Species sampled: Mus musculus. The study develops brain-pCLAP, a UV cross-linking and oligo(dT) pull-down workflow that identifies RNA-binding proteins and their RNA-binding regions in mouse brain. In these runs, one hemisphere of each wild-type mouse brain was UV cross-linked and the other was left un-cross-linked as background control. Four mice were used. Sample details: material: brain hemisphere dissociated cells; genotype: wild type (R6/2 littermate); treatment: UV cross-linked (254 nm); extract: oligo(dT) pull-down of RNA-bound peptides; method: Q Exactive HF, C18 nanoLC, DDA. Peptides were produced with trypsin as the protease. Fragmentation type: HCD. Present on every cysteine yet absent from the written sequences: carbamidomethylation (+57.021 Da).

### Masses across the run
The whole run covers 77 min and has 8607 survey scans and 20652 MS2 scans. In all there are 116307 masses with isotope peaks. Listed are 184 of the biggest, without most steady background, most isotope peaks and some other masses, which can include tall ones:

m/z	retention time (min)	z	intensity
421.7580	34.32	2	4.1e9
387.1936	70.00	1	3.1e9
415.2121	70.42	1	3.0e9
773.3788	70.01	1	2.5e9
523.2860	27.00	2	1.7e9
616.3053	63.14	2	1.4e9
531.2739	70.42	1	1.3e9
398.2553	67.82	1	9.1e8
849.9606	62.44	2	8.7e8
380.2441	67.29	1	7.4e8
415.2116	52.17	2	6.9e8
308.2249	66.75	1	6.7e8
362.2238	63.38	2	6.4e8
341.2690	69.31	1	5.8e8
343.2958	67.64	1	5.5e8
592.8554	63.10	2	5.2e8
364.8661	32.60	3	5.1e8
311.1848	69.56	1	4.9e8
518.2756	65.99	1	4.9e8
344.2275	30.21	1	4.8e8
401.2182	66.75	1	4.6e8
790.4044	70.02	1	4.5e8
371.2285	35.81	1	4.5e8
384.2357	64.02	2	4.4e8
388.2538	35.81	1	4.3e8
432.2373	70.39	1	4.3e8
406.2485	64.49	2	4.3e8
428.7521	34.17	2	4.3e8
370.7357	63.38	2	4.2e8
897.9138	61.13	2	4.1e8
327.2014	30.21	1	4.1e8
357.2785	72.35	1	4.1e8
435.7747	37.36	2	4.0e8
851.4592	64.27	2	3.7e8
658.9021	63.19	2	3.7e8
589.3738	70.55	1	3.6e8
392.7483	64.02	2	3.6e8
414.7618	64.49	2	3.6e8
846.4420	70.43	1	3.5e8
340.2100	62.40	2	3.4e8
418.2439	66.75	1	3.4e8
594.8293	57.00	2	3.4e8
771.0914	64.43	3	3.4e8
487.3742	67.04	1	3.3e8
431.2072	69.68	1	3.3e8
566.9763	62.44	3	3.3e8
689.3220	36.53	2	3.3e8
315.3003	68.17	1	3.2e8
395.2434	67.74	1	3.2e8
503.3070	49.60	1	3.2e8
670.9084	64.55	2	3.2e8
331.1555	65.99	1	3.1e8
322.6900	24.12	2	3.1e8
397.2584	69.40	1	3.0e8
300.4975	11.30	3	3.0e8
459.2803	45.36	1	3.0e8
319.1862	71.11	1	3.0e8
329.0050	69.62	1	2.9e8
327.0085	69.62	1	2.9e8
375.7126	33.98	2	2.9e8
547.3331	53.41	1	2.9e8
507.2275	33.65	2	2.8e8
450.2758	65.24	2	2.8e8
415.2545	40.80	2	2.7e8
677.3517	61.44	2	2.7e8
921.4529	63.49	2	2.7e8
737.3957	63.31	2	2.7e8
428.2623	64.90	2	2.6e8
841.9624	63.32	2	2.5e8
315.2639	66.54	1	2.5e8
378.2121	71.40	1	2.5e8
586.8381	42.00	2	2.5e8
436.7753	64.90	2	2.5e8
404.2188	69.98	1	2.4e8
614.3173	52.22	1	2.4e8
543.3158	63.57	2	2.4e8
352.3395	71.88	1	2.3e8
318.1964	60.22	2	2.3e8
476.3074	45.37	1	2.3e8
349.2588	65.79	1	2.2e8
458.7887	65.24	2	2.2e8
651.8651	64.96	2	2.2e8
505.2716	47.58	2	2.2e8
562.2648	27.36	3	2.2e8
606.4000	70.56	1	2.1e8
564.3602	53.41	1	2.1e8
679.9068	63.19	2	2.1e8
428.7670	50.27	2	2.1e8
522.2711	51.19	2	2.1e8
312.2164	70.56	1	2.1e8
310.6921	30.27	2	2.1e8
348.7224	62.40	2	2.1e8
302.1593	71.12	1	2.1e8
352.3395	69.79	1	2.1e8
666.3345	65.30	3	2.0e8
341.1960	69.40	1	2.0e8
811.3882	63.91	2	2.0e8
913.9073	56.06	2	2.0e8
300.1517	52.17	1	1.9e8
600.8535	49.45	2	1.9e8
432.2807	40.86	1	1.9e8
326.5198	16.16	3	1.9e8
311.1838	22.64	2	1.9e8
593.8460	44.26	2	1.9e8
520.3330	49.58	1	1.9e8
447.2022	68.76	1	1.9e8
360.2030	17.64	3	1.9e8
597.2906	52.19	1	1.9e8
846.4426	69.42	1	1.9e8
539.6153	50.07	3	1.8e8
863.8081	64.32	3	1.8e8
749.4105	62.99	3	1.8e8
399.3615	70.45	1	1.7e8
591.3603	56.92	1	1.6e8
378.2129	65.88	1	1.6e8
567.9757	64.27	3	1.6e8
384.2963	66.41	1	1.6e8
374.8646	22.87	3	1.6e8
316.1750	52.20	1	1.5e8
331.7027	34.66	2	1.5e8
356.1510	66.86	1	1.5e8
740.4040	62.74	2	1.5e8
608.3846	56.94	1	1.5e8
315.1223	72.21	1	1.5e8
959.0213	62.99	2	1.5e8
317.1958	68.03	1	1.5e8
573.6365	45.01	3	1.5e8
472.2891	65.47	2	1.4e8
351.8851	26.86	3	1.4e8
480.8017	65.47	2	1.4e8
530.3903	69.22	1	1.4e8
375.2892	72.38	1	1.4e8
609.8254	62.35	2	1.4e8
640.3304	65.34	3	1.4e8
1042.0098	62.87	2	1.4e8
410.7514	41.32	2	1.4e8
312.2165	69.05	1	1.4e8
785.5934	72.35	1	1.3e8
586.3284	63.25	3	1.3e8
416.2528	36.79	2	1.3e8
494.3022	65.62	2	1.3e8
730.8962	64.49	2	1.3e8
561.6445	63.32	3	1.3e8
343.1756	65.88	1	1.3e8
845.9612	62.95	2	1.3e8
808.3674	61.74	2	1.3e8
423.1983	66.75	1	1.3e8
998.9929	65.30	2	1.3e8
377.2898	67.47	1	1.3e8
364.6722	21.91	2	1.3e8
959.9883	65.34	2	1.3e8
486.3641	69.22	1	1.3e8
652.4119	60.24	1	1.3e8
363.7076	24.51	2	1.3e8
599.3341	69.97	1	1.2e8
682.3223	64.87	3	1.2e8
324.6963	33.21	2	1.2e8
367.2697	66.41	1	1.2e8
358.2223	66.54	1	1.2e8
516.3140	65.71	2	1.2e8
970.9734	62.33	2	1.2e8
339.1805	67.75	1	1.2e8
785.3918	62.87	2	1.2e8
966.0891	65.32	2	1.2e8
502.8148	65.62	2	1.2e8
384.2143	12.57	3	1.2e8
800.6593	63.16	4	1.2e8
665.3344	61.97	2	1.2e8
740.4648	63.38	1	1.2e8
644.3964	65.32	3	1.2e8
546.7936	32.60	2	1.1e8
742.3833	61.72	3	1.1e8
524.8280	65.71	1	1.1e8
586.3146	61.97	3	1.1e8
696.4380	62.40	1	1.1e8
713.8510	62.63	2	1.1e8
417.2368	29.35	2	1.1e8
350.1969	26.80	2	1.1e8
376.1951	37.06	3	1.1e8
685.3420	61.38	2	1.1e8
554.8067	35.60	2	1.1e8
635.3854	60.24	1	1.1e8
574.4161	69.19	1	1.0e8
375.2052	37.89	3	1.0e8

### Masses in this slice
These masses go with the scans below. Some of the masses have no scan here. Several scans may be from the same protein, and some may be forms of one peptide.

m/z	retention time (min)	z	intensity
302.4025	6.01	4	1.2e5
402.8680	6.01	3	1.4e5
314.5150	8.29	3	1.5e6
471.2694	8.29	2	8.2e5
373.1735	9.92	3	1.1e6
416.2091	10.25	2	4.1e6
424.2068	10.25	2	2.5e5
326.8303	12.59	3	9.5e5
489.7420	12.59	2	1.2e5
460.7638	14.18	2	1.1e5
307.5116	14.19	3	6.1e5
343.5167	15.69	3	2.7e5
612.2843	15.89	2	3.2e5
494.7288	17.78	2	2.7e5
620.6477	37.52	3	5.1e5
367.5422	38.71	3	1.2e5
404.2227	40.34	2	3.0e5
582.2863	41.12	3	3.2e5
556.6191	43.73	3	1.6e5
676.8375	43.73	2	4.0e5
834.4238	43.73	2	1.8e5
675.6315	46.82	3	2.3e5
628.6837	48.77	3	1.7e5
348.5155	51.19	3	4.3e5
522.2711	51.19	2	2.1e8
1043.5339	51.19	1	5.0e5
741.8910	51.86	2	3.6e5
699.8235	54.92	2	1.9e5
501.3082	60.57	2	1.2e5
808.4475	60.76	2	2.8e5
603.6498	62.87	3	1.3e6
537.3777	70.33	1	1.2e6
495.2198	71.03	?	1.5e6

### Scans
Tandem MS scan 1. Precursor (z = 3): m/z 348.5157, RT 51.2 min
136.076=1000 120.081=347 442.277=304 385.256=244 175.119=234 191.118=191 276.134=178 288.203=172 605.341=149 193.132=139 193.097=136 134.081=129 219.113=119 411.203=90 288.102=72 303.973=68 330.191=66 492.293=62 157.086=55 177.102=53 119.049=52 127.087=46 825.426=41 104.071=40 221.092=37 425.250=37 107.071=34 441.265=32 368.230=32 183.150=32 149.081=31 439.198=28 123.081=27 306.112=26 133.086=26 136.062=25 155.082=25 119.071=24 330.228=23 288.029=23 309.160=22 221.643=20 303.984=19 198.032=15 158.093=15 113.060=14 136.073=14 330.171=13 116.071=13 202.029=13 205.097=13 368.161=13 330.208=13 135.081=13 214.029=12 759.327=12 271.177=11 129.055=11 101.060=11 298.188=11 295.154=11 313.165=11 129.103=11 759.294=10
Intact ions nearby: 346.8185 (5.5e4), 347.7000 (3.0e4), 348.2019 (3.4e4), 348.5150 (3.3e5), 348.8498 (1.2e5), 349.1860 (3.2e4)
Top hit: AFGYYGPLR [very strong, 99%]
What each peak is: 175.119 y1 | 288.203 y2 | 385.256 y3 | 193.132 y3++ | 442.277 y4 | 221.643 y4++ | 605.341 y5 | 825.426 y7 | 219.113 b2 | 276.134 b3 | 439.198 b4 | 158.093 y1-NH3 | 271.177 y2-NH3 | 368.230 y3-NH3 | 425.250 y4-NH3 | 191.118 a2 | 411.203 a4 | 127.087 internal GP-CO | 155.082 internal GP | 177.102 internal FG-CO | 193.097 internal GY-CO | 205.097 internal FG | 221.092 internal GY | 368.161 internal FGY | 120.081 immonium F | 136.076 immonium Y

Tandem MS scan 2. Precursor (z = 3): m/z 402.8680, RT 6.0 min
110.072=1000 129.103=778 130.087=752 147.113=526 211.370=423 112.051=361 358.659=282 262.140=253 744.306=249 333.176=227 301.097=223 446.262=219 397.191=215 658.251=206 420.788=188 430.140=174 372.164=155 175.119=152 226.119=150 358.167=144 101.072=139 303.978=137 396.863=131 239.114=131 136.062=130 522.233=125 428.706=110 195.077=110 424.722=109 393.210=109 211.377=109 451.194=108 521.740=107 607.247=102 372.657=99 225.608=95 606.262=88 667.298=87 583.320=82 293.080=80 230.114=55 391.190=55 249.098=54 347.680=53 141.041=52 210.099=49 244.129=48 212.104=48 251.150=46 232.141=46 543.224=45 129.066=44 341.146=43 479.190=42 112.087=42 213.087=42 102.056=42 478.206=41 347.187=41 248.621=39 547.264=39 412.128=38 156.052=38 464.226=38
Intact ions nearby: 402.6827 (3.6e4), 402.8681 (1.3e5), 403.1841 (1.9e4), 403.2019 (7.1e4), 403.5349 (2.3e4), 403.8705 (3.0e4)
Top hit: QETHQHLADK [strong, 90%]; or QTEHQHLADK [very weak, 10%]
What each peak is for the leading candidate: 147.113 y1 | 262.140 y2 | 333.176 y3 | 446.262 y4 | 583.320 y5 | 424.722 y7++ | 129.103 y1-H2O | 130.087 y1-NH3 | 244.129 y2-H2O | 347.187 y6-H2O++ | 347.680 y6-NH3++ | 341.146 b3-H2O | 478.206 b4-H2O | 479.190 b4-NH3 | 606.262 b5-H2O | 607.247 b5-NH3 | 744.306 b6-NH3 | 372.164 b6-H2O++ | 372.657 b6-NH3++ | 428.706 b7-H2O++ | 464.226 b8-H2O++ | 521.740 b9-H2O++ | 522.233 b9-NH3++ | 101.072 a1 | 230.114 a2 | 396.863 prec-H2O+++ | 397.191 prec-NH3+++ | 239.114 internal TH | 251.150 internal HL | 102.056 immonium E | 110.072 immonium H

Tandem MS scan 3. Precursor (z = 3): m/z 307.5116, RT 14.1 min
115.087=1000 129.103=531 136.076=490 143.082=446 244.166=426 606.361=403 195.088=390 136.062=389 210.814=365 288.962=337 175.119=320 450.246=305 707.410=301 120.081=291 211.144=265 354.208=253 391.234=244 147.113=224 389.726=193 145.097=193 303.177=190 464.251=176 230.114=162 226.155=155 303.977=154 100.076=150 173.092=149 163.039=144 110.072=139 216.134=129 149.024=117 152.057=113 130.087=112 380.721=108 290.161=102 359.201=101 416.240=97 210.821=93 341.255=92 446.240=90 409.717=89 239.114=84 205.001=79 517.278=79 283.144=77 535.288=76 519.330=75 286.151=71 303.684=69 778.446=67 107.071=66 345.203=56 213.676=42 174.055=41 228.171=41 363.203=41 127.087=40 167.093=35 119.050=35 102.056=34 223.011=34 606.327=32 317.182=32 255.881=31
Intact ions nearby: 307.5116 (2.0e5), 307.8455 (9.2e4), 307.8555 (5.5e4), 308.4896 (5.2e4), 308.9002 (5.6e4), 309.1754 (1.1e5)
Top hit: AAATSKFPK [very strong, 99%]
What each peak is: 147.113 y1 | 244.166 y2 | 391.234 y3 | 519.330 y4 | 606.361 y5 | 303.684 y5++ | 707.410 y6 | 354.208 y6++ | 778.446 y7 | 389.726 y7++ | 143.082 b2 | 129.103 y1-H2O | 130.087 y1-NH3 | 226.155 y2-H2O | 345.203 y6-H2O++ | 380.721 y7-H2O++ | 416.240 y8-H2O++ | 115.087 a2 | 317.182 internal TSK | 363.203 internal SKF | 464.251 internal TSKF | 120.081 immonium F

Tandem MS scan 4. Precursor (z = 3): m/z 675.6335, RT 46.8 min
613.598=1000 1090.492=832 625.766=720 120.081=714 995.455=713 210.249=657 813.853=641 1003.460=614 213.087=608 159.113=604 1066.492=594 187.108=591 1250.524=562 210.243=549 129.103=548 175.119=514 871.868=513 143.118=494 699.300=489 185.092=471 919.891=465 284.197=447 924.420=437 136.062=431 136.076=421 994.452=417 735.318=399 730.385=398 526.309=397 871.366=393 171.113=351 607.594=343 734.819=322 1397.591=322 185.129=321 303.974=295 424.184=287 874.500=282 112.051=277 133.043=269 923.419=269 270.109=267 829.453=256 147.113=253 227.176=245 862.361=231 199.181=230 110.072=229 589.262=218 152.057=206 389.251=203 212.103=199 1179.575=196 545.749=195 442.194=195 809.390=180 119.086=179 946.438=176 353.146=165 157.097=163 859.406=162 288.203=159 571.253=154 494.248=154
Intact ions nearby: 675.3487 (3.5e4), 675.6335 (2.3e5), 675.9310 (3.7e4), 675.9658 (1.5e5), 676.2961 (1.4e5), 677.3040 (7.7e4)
Top hit: VSPDGTAFCSGSW(diox)DHTLR [strong, 90%]
What each peak is: 175.119 y1 | 288.203 y2 | 389.251 y3 | 526.309 y4 | 859.406 y6 | 946.438 y7 | 1003.460 y8 | 1090.492 y9 | 545.749 y9++ | 1250.524 y10 | 625.766 y10++ | 1397.591 y11 | 699.300 y11++ | 734.819 y12++ | 813.853 y14++ | 871.366 y15++ | 919.891 y16++ | 613.598 y16+++ | 187.108 b2 | 862.361 y15-H2O++ | 159.113 a2 | 270.109 internal PDG | 442.194 internal PDGTA | 589.262 internal PDGTAF | 110.072 immonium H | 120.081 immonium F | 133.043 immonium C(cam) | 735.318 y12++ isotope | 871.868 y15++ isotope

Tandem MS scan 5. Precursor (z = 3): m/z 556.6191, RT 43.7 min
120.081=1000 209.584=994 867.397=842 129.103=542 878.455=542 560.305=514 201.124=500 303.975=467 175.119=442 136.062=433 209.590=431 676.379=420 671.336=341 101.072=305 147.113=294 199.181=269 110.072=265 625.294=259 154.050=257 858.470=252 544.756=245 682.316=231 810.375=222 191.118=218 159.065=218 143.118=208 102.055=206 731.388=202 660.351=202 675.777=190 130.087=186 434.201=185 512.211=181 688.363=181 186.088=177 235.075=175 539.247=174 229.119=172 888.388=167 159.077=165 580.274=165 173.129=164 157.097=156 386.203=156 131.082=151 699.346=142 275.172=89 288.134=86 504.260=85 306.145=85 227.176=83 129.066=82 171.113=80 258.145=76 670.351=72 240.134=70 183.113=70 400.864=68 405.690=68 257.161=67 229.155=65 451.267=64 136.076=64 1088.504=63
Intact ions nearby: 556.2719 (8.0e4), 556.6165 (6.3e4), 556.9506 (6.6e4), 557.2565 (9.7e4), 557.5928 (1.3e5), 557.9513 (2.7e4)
Top hit: (pyro)-QRDELGQGLQGVEQK [very strong, 99%]
What each peak is: 147.113 y1 | 275.172 y2 | 560.305 y5 | 688.363 y6 | 858.470 y8 | 512.211 b4 | 625.294 b5 | 682.316 b6 | 810.375 b7 | 405.690 b7++ | 867.397 b8 | 434.201 b8++ | 129.103 y1-H2O | 130.087 y1-NH3 | 257.161 y2-H2O | 258.145 y2-NH3 | 386.203 y3-H2O | 670.351 y6-H2O | 671.336 y6-NH3 | 101.072 immonium Q | 102.055 immonium E

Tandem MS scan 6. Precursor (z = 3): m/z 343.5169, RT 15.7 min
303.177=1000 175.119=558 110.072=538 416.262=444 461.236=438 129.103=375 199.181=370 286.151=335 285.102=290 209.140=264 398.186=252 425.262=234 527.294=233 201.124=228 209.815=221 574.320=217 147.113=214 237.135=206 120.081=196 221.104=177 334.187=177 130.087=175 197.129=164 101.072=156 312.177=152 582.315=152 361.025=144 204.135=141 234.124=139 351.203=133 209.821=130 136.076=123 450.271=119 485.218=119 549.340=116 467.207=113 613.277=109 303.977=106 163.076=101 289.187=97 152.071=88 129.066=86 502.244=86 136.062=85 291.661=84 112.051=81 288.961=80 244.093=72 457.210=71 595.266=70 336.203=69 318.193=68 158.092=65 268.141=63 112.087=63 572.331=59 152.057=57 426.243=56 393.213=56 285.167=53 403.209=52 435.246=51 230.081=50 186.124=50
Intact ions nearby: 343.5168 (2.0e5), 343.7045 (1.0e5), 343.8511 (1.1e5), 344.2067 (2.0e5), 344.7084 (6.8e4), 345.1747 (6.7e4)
Top hit: M(ox)HLSQIQR [very strong, 99%]
What each peak is: 175.119 y1 | 303.177 y2 | 416.262 y3 | 285.102 b2 | 398.186 b3 | 485.218 b4 | 613.277 b5 | 158.092 y1-NH3 | 285.167 y2-H2O | 286.151 y2-NH3 | 527.294 y4-NH3 | 221.104 b2-CH4SO | 334.187 b3-CH4SO | 467.207 b4-H2O | 595.266 b5-H2O | 101.072 immonium Q | 110.072 immonium H | 112.087 immonium R-NH3

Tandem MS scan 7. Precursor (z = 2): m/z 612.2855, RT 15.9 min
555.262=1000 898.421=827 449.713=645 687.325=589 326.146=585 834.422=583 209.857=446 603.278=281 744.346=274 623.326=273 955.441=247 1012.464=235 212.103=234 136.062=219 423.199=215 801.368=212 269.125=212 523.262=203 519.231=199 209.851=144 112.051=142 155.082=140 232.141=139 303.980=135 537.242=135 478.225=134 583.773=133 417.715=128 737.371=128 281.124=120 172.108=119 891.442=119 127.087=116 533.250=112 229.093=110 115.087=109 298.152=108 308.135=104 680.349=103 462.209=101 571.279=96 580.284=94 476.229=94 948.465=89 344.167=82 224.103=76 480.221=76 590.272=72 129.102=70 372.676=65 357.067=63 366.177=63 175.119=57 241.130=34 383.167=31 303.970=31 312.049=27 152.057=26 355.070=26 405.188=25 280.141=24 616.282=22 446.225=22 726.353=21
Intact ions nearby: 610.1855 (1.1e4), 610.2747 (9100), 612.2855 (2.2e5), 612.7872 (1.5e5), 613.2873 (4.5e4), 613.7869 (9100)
Top hit: GGPGGPGGPGGPM(ox)GR [very strong, 99%]
What each peak is: 175.119 y1 | 232.141 y2 | 476.229 y4 | 533.250 y5 | 590.272 y6 | 687.325 y7 | 344.167 y7++ | 744.346 y8 | 372.676 y8++ | 801.368 y9 | 898.421 y10 | 449.713 y10++ | 955.441 y11 | 478.225 y11++ | 1012.464 y12 | 555.262 y13++ | 583.773 y14++ | 212.103 b3 | 269.125 b4 | 326.146 b5 | 423.199 b6 | 480.221 b7 | 537.242 b8 | 623.326 y7-CH4SO | 680.349 y8-CH4SO | 737.371 y9-CH4SO | 834.422 y10-CH4SO | 417.715 y10-CH4SO++ | 891.442 y11-CH4SO | 446.225 y11-CH4SO++ | 948.465 y12-CH4SO | 523.262 y13-CH4SO++ | 308.135 b5-H2O | 405.188 b6-H2O | 462.209 b7-H2O | 519.231 b8-H2O | 616.282 b9-H2O | 241.130 a4 | 298.152 a5 | 580.284 prec-CH4SO++ | 603.278 prec-H2O++ | 127.087 internal GP-CO | 155.082 internal GP | 366.177 internal PGGPG

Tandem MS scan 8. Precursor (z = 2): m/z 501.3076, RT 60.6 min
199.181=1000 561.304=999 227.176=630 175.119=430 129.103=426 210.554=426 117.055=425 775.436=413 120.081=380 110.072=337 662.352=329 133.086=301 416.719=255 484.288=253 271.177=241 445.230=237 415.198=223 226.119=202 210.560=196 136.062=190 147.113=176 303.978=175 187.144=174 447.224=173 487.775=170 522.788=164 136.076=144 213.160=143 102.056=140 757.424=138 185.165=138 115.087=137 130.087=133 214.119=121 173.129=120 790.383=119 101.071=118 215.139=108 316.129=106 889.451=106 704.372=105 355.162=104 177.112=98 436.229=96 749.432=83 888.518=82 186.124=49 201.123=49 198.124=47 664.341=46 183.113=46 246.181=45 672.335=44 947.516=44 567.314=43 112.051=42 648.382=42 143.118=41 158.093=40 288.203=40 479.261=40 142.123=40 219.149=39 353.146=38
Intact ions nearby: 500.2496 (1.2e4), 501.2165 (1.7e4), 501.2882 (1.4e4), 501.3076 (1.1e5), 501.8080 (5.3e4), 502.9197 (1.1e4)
Top hit: LLLTPW(diox)VK [strong, 90%]
What each peak is: 147.113 y1 | 246.181 y2 | 561.304 y4 | 662.352 y5 | 775.436 y6 | 888.518 y7 | 227.176 b2 | 129.103 y1-H2O | 130.087 y1-NH3 | 447.224 y3-NH3 | 757.424 y6-H2O | 199.181 a2 | 415.198 internal PW(diox)V

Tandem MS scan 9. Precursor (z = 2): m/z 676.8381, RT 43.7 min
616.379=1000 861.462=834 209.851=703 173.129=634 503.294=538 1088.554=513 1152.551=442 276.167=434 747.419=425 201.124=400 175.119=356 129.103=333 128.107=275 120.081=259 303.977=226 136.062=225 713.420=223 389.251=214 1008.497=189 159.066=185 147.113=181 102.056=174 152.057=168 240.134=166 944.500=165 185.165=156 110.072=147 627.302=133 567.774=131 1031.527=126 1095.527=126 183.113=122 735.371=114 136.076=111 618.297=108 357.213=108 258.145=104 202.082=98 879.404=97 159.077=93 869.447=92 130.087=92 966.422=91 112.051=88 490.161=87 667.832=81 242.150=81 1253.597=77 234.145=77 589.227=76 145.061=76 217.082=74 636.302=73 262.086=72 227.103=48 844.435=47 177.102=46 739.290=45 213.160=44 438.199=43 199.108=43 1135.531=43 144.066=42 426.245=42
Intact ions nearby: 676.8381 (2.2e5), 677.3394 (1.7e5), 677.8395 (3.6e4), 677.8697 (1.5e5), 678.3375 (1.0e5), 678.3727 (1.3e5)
Top hit: VTGSM(ox)NMLNLTR [very strong, 99%]
What each peak is: 175.119 y1 | 276.167 y2 | 389.251 y3 | 503.294 y4 | 616.379 y5 | 747.419 y6 | 861.462 y7 | 1008.497 y8 | 1095.527 y9 | 1152.551 y10 | 1253.597 y11 | 627.302 y11++ | 201.124 b2 | 258.145 b3 | 844.435 y7-NH3 | 944.500 y8-CH4SO | 1031.527 y9-CH4SO | 1088.554 y10-CH4SO | 1135.531 y10-NH3 | 567.774 y10-H2O++ | 618.297 y11-H2O++ | 183.113 b2-H2O | 240.134 b3-H2O | 589.227 b6-NH3 | 173.129 a2 | 667.832 prec-H2O++ | 145.061 internal GS | 159.077 internal TG | 262.086 internal M(ox)N

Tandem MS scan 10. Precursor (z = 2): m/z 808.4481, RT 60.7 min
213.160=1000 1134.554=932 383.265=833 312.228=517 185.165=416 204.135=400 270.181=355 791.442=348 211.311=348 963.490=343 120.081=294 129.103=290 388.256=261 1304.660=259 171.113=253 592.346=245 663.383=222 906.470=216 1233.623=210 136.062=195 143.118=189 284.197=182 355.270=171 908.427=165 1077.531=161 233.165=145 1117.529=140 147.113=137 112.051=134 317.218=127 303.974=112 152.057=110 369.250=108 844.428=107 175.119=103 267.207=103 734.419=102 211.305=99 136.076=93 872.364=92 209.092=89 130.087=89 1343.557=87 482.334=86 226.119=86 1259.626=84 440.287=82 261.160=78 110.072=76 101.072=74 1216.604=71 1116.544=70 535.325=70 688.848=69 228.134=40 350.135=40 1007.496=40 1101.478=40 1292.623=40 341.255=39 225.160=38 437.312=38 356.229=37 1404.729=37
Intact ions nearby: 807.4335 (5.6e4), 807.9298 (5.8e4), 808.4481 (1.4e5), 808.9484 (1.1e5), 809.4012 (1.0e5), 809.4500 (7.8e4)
Top hit: VLVAVGNGN(deam)GAAGFAIGK [very strong, 99%]
What each peak is: 147.113 y1 | 204.135 y2 | 317.218 y3 | 388.256 y4 | 535.325 y5 | 592.346 y6 | 663.383 y7 | 734.419 y8 | 791.442 y9 | 906.470 y10 | 963.490 y11 | 1077.531 y12 | 1134.554 y13 | 1233.623 y14 | 1304.660 y15 | 213.160 b2 | 312.228 b3 | 383.265 b4 | 482.334 b5 | 129.103 y1-H2O | 130.087 y1-NH3 | 1117.529 y13-NH3 | 1216.604 y14-NH3 | 185.165 a2 | 355.270 a4 | 143.118 internal VA-CO | 171.113 internal VA | 228.134 internal AVG | 270.181 internal VAV | 284.197 internal LVA | 120.081 immonium F

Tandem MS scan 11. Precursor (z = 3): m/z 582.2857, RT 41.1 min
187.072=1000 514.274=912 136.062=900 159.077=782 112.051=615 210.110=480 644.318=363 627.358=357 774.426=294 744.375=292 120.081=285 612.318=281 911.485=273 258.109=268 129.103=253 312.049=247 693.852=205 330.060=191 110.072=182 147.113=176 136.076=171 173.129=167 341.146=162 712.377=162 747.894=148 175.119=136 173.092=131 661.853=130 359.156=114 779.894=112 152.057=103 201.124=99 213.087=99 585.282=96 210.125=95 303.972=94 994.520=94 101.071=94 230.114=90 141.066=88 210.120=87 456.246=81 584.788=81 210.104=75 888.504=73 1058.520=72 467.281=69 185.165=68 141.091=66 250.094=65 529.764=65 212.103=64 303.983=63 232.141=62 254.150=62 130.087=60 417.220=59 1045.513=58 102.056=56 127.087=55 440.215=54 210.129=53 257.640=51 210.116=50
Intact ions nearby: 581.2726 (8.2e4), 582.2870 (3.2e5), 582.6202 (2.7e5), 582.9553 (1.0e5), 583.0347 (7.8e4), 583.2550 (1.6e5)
Top hit: DAATVTQM(ox)HFLPGQGR [very strong, 99%]
What each peak is: 175.119 y1 | 232.141 y2 | 417.220 y4 | 514.274 y5 | 257.640 y5++ | 627.358 y6 | 774.426 y7 | 911.485 y8 | 456.246 y8++ | 1058.520 y9 | 529.764 y9++ | 644.318 y11++ | 693.852 y12++ | 744.375 y13++ | 779.894 y14++ | 187.072 b2 | 258.109 b3 | 359.156 b4 | 994.520 y9-CH4SO | 585.282 y10-NH3++ | 612.318 y11-CH4SO++ | 661.853 y12-CH4SO++ | 712.377 y13-CH4SO++ | 747.894 y14-CH4SO++ | 341.146 b4-H2O | 440.215 b5-H2O | 159.077 a2 | 230.114 a3 | 173.092 internal AT | 173.129 internal TV-CO | 201.124 internal TV | 101.071 immonium Q | 110.072 immonium H | 120.081 immonium F

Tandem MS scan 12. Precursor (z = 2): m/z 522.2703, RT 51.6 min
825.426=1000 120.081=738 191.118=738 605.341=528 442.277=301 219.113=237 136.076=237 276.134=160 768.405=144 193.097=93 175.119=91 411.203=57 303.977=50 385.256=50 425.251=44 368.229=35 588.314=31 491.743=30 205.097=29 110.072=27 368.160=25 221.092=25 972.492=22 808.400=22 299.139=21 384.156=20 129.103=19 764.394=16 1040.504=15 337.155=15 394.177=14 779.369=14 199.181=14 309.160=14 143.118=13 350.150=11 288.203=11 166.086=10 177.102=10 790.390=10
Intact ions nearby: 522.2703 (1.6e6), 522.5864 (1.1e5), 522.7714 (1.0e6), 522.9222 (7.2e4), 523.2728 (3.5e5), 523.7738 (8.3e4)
Same neutral mass as scan 1, in a different charge state and at about the same time. Shared peaks include that scan's b2, b3, y1, y2, y3, y4, y5 and y7.
Top hit: AFGYYGPLR [very strong, 99%]
What each peak is: 175.119 y1 | 288.203 y2 | 385.256 y3 | 442.277 y4 | 605.341 y5 | 768.405 y6 | 825.426 y7 | 972.492 y8 | 219.113 b2 | 276.134 b3 | 368.229 y3-NH3 | 425.251 y4-NH3 | 588.314 y5-NH3 | 808.400 y7-NH3 | 191.118 a2 | 177.102 internal FG-CO | 193.097 internal GY-CO | 205.097 internal FG | 221.092 internal GY | 368.160 internal FGY | 384.156 internal GYY | 120.081 immonium F | 136.076 immonium Y

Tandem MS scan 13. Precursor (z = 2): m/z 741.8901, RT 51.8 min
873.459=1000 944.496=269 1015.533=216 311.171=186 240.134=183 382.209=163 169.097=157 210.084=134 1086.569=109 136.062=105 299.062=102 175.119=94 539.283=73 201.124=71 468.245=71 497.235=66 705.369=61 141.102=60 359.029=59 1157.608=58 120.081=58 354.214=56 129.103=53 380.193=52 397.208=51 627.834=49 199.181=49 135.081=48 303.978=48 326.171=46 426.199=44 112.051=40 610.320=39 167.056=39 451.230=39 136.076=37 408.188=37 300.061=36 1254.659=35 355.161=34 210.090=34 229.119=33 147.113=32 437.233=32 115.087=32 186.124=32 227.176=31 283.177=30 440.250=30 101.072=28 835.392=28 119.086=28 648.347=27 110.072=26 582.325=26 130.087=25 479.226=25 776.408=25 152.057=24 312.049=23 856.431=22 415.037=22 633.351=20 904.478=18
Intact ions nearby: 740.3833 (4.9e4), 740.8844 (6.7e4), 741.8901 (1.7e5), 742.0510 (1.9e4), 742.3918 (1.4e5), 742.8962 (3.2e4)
Top hit: DLPAAAAPAGPASFAR [very strong, 99%]
What each peak is: 175.119 y1 | 648.347 y6 | 705.369 y7 | 776.408 y8 | 873.459 y9 | 437.233 y9++ | 944.496 y10 | 1015.533 y11 | 1086.569 y12 | 1157.608 y13 | 1254.659 y14 | 627.834 y14++ | 229.119 b2 | 326.171 b3 | 397.208 b4 | 468.245 b5 | 539.283 b6 | 610.320 b7 | 380.193 y8-NH3++ | 856.431 y9-NH3 | 201.124 a2 | 440.250 a5 | 582.325 a7 | 141.102 internal PA-CO | 169.097 internal PA | 240.134 internal PAA | 311.171 internal PAAA | 382.209 internal PAAAA | 120.081 immonium F

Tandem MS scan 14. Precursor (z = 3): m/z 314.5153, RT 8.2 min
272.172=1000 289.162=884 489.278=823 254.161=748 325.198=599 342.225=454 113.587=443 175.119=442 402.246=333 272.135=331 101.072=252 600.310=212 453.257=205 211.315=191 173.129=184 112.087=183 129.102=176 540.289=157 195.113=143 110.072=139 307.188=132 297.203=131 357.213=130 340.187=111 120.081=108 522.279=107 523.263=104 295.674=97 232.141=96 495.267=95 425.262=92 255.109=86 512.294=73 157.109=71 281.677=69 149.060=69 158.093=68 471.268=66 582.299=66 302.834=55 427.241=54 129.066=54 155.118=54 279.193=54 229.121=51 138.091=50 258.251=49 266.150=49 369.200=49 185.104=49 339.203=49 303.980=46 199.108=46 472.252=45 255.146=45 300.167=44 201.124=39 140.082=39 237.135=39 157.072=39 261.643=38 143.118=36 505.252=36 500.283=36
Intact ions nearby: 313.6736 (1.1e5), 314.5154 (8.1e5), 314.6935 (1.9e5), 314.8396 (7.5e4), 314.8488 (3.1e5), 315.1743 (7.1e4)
Top hit: RPAQSINR [very strong, 99%]
What each peak is: 175.119 y1 | 289.162 y2 | 402.246 y3 | 489.278 y4 | 254.161 b2 | 325.198 b3 | 453.257 b4 | 540.289 b5 | 157.109 y1-H2O | 158.093 y1-NH3 | 272.135 y2-NH3 | 471.268 y4-H2O | 472.252 y4-NH3 | 600.310 y5-NH3 | 300.167 y5-H2O++ | 237.135 b2-NH3 | 307.188 b3-H2O | 522.279 b5-H2O | 523.263 b5-NH3 | 261.643 b5-H2O++ | 297.203 a3 | 425.262 a4 | 512.294 a5 | 173.129 internal SI-CO | 201.124 internal SI | 101.072 immonium Q | 112.087 immonium R-NH3

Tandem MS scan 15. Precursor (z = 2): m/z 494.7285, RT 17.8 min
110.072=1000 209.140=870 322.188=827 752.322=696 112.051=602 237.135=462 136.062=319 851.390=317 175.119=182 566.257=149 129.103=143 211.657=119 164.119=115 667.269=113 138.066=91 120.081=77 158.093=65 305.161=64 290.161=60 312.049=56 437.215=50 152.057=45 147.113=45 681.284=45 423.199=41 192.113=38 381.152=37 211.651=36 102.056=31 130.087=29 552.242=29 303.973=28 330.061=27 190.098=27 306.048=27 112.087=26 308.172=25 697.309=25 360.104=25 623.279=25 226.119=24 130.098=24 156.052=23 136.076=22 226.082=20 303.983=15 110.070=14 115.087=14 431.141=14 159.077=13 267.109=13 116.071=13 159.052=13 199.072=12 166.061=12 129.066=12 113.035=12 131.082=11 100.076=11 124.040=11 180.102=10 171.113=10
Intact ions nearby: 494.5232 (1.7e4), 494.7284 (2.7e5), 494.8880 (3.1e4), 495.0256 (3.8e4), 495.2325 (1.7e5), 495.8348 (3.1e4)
Top hit: HVADEDFR [very strong, 99%]
What each peak is: 175.119 y1 | 322.188 y2 | 437.215 y3 | 566.257 y4 | 681.284 y5 | 752.322 y6 | 851.390 y7 | 237.135 b2 | 308.172 b3 | 423.199 b4 | 552.242 b5 | 667.269 b6 | 158.093 y1-NH3 | 305.161 y2-NH3 | 290.161 b3-H2O | 209.140 a2 | 171.113 internal VA | 360.104 internal DED | 431.141 internal ADED | 102.056 immonium E | 110.072 immonium H | 112.087 immonium R-NH3 | 120.081 immonium F

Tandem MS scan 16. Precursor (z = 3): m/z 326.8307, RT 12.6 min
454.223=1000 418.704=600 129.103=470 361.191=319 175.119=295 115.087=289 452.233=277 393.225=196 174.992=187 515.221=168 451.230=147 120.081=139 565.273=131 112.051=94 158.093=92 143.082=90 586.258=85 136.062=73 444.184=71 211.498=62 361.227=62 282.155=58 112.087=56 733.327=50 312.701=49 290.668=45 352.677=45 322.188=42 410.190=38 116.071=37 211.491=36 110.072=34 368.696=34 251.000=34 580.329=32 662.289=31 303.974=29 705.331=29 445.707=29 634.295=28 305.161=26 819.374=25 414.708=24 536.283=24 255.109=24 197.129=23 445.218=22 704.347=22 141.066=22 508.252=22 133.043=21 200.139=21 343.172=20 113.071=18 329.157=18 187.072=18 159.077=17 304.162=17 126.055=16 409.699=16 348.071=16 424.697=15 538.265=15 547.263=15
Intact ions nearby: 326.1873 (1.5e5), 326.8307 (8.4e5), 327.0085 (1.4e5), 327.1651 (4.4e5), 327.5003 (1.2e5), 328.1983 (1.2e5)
Top hit: AADRGDAFR [very strong, 99%]
What each peak is: 175.119 y1 | 322.188 y2 | 393.225 y3 | 508.252 y4 | 565.273 y5 | 361.191 y6++ | 418.704 y7++ | 454.223 y8++ | 143.082 b2 | 586.258 b6 | 158.093 y1-NH3 | 305.161 y2-NH3 | 547.263 y5-H2O | 704.347 y6-NH3 | 352.677 y6-NH3++ | 819.374 y7-NH3 | 409.699 y7-H2O++ | 410.190 y7-NH3++ | 445.218 y8-H2O++ | 445.707 y8-NH3++ | 115.087 a2 | 159.077 internal AD-CO | 187.072 internal AD | 329.157 internal DRG | 343.172 internal ADR | 444.184 internal DRGD | 112.087 immonium R-NH3 | 120.081 immonium F

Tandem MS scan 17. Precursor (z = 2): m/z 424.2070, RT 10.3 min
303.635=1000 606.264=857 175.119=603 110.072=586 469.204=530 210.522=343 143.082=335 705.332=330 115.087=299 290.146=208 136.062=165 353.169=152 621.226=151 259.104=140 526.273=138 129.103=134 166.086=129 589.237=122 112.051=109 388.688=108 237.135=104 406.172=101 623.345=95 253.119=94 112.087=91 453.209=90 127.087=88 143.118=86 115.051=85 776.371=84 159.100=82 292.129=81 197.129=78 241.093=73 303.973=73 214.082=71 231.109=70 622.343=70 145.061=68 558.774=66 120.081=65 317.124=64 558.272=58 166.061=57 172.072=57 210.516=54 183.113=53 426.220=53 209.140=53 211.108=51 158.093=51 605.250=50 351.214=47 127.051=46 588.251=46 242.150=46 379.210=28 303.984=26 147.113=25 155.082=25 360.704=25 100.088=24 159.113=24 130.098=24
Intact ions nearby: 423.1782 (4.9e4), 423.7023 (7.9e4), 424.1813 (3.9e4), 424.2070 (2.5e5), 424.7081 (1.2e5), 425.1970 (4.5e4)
Top hit: AAVH(ox)YDR [weak, 45%]
What each peak is: 175.119 y1 | 290.146 y2 | 453.209 y3 | 606.264 y4 | 303.635 y4++ | 705.332 y5 | 353.169 y5++ | 776.371 y6 | 388.688 y6++ | 143.082 b2 | 242.150 b3 | 558.272 b5 | 158.093 y1-NH3 | 588.251 y4-H2O | 589.237 y4-NH3 | 115.087 a2 | 317.124 internal H(ox)Y | 110.072 immonium H | 112.087 immonium R-NH3

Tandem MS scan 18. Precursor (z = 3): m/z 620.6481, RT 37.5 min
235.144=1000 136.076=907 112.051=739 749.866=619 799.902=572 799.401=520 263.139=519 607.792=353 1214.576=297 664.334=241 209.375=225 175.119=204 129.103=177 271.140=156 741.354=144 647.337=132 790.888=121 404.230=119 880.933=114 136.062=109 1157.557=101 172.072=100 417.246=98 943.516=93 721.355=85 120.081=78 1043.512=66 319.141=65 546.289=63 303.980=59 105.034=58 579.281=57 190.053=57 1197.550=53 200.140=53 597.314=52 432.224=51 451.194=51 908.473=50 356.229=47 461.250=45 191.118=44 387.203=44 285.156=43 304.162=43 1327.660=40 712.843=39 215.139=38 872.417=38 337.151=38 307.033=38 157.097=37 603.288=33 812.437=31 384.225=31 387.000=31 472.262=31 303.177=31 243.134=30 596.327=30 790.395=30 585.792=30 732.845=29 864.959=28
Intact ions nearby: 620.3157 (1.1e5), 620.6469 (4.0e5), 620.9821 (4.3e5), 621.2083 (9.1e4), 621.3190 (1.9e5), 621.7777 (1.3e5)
Top hit: VYVGNLGNN(-nh3)GNKTELER [very weak, 30%]; or VYVGNLGNNGN(-nh3)KTELER [very weak, 30%]; or VYVGNLGN(-nh3)NGNKTELER [very weak, 10%]
What each peak is for the leading candidate: 175.119 y1 | 304.162 y2 | 417.246 y3 | 546.289 y4 | 647.337 y5 | 1043.512 y9 | 1157.557 y10 | 579.281 y10++ | 1214.576 y11 | 607.792 y11++ | 1327.660 y12 | 664.334 y12++ | 721.355 y13++ | 749.866 y14++ | 799.401 y15++ | 880.933 y16++ | 263.139 b2 | 1197.550 y11-NH3 | 712.843 y13-NH3++ | 741.354 y14-NH3++ | 790.395 y15-H2O++ | 790.888 y15-NH3++ | 872.417 y16-NH3++ | 235.144 a2 | 129.103 internal VG-CO | 157.097 internal VG | 172.072 internal GN | 215.139 internal EL-CO | 243.134 internal EL | 271.140 internal VGN | 285.156 internal GNL | 384.225 internal VGNL | 136.076 immonium Y | 799.902 y15++ isotope

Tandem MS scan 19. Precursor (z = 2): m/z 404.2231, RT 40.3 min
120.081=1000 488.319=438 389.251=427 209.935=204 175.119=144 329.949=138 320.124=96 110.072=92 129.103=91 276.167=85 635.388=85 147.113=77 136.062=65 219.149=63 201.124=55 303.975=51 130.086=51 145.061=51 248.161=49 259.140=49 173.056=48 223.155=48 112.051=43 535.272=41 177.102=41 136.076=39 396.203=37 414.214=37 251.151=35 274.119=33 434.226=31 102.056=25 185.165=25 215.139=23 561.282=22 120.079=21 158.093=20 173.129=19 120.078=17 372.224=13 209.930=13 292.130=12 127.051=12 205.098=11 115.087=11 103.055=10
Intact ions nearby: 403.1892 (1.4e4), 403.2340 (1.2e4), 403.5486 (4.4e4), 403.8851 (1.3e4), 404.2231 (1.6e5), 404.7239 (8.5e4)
Top hit: DGFVLTR [very strong, 99%]
What each peak is: 175.119 y1 | 276.167 y2 | 389.251 y3 | 488.319 y4 | 635.388 y5 | 173.056 b2 | 320.124 b3 | 158.093 y1-NH3 | 259.140 y2-NH3 | 372.224 y3-NH3 | 145.061 a2 | 292.130 a3 | 177.102 internal GF-CO | 205.098 internal GF | 215.139 internal LT | 120.081 immonium F

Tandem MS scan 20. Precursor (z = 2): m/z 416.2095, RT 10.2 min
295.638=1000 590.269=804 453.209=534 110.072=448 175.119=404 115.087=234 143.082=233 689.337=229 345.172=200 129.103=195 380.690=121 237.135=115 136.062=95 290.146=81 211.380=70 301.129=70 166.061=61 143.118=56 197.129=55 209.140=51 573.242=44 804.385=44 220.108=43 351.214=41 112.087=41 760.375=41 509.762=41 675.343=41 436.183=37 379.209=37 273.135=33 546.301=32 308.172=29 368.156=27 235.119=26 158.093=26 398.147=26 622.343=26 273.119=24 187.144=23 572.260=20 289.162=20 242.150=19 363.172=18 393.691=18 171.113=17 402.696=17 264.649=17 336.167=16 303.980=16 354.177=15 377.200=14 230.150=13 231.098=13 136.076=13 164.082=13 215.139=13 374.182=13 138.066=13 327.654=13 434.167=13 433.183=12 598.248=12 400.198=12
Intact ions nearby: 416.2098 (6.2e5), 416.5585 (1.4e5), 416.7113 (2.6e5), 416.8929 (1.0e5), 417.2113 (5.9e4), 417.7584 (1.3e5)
Top hit: AAVHYDR [very strong, 99%]
What each peak is: 175.119 y1 | 290.146 y2 | 453.209 y3 | 590.269 y4 | 295.638 y4++ | 689.337 y5 | 345.172 y5++ | 760.375 y6 | 380.690 y6++ | 143.082 b2 | 242.150 b3 | 379.209 b4 | 158.093 y1-NH3 | 273.119 y2-NH3 | 436.183 y3-NH3 | 572.260 y4-H2O | 573.242 y4-NH3 | 336.167 y5-H2O++ | 115.087 a2 | 351.214 a4 | 143.118 internal AV-CO | 171.113 internal AV | 209.140 internal VH-CO | 237.135 internal VH | 273.135 internal HY-CO | 301.129 internal HY | 308.172 internal AVH | 400.198 internal VHY | 110.072 immonium H | 112.087 immonium R-NH3 | 136.076 immonium Y

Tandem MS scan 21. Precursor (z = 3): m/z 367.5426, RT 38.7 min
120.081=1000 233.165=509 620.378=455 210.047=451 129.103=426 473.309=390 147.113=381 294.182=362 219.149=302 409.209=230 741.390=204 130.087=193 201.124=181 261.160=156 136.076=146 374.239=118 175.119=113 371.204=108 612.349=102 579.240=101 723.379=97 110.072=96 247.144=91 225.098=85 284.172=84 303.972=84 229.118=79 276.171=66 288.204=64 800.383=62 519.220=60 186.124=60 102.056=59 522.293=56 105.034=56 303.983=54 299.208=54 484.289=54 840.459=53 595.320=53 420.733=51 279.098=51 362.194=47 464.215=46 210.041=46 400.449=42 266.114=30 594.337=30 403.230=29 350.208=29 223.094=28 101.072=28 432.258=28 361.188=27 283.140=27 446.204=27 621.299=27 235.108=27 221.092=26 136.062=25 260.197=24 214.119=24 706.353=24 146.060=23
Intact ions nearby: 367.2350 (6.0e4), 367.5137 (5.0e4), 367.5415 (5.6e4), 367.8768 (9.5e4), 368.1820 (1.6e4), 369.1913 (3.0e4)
Top hit: LFVEQLSHK [very strong, 99%]
What each peak is: 147.113 y1 | 284.172 y2 | 371.204 y3 | 484.289 y4 | 612.349 y5 | 741.390 y6 | 840.459 y7 | 420.733 y7++ | 261.160 b2 | 129.103 y1-H2O | 130.087 y1-NH3 | 594.337 y5-H2O | 595.320 y5-NH3 | 723.379 y6-H2O | 362.194 y6-H2O++ | 233.165 a2 | 101.072 immonium Q | 102.056 immonium E | 110.072 immonium H | 120.081 immonium F

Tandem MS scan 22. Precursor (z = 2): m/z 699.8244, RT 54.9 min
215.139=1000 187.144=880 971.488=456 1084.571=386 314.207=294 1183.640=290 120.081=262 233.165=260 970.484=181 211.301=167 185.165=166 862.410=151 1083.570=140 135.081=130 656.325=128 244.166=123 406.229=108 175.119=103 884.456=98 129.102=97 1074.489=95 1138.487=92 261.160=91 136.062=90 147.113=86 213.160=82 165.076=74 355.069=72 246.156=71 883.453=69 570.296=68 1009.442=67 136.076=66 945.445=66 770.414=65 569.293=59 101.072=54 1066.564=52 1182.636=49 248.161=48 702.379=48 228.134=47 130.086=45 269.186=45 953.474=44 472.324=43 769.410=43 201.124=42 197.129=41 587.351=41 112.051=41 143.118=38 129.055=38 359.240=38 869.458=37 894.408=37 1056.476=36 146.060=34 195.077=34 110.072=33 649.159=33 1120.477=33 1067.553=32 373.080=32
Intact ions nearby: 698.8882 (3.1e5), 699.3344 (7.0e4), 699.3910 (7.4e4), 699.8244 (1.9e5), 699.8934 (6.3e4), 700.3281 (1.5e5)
Top hit: FLEM(ox)CDDLLAR [very strong, 99%]
What each peak is: 175.119 y1 | 246.156 y2 | 359.240 y3 | 472.324 y4 | 587.351 y5 | 702.379 y6 | 862.410 y7 | 1009.442 y8 | 1138.487 y9 | 261.160 b2 | 945.445 y8-CH4SO | 1074.489 y9-CH4SO | 1120.477 y9-H2O | 233.165 a2 | 120.081 immonium F

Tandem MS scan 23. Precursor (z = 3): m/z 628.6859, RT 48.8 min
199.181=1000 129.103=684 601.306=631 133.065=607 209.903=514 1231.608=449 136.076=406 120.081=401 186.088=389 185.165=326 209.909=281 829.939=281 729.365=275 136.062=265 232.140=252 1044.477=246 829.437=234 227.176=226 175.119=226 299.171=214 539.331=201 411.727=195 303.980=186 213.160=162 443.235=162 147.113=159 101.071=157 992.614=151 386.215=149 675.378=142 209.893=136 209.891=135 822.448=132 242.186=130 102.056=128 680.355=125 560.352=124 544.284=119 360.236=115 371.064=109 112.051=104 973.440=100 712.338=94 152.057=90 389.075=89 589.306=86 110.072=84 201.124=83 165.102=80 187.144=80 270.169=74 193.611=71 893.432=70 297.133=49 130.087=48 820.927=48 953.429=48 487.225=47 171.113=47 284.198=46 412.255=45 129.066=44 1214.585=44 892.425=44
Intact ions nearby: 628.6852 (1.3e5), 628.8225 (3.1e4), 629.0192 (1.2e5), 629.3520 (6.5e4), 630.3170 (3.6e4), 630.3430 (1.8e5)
Top hit: LIGQIKPELYQGTGPGGR [very strong, 99%]
What each peak is: 175.119 y1 | 232.140 y2 | 386.215 y4 | 193.611 y4++ | 443.235 y5 | 544.284 y6 | 601.306 y7 | 729.365 y8 | 892.425 y9 | 1231.608 y12 | 680.355 y13++ | 829.437 y16++ | 227.176 b2 | 284.198 b3 | 412.255 b4 | 992.614 b9 | 712.338 y8-NH3 | 1214.585 y12-NH3 | 820.927 y16-NH3++ | 199.181 a2 | 299.171 internal IGQ | 101.071 immonium Q | 102.056 immonium E | 136.076 immonium Y | 829.939 y16++ isotope

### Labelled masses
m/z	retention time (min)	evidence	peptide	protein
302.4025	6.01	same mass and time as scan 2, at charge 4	QETHQHLADK	Mrps5
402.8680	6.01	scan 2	QETHQHLADK	Mrps5
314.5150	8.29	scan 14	RPAQSINR	Alyref
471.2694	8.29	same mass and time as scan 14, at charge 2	RPAQSINR	Alyref
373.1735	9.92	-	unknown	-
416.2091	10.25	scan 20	AAVHYDR	Alyref
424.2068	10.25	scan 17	AAVH(ox)YDR (only a guess)	Alyref, if the peptide is right
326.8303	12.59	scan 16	AADRGDAFR	Mrps5
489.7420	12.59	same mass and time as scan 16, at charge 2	AADRGDAFR	Mrps5
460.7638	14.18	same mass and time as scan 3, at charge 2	AAATSKFPK	Mrpl57
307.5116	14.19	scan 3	AAATSKFPK	Mrpl57
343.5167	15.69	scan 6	M(ox)HLSQIQR	Eif3a
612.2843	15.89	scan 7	GGPGGPGGPGGPM(ox)GR	Ewsr1
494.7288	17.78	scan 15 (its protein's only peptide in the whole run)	HVADEDFR	Rbm12b2 (or a close relative) (rests on one peptide)
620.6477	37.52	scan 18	VYVGNLGNN(-nh3)GNKTELER (only a guess)	Srsf3, if the peptide is right
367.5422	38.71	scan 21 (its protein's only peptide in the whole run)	LFVEQLSHK	Pacs2 (rests on one peptide)
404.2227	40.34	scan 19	DGFVLTR	Sptbn4
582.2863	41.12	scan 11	DAATVTQM(ox)HFLPGQGR	Llgl1
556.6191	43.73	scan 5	(pyro)-QRDELGQGLQGVEQK	Ckap4
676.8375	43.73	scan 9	VTGSM(ox)NMLNLTR	Mrps5
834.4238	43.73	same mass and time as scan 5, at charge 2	(pyro)-QRDELGQGLQGVEQK	Ckap4
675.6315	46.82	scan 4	VSPDGTAFCSGSW(diox)DHTLR	Gnb5
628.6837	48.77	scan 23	LIGQIKPELYQGTGPGGR	Syt3
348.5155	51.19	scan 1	AFGYYGPLR	Srsf3
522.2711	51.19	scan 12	AFGYYGPLR	Srsf3
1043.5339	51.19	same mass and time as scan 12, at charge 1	AFGYYGPLR	Srsf3
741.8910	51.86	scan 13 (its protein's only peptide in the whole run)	DLPAAAAPAGPASFAR	Pgls (rests on one peptide)
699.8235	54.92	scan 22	FLEM(ox)CDDLLAR	Hspa4
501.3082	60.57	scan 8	LLLTPW(diox)VK	Eif3a
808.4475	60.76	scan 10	VLVAVGNGN(deam)GAAGFAIGK	Mrps5
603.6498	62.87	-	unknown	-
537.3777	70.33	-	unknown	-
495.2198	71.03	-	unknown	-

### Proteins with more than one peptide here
- Scans 2, 9, 10 and 16: 4 peptides of Small ribosomal subunit protein uS5m (Mrps5, Q99N87). These scans cover residues 245-271, 338-349 and 358-367 of its 432 residues.
- Scans 6 and 8: 2 peptides of Eukaryotic translation initiation factor 3 subunit A (Eif3a, P23116). These scans cover residues 144-151 and 203-210 of its 1344 residues.
- Scans 14 and 20: 2 peptides of THO complex subunit 4 (Alyref, O08583). These scans cover residues 134-140 and 189-196 of its 255 residues. Scan 17 may belong here too.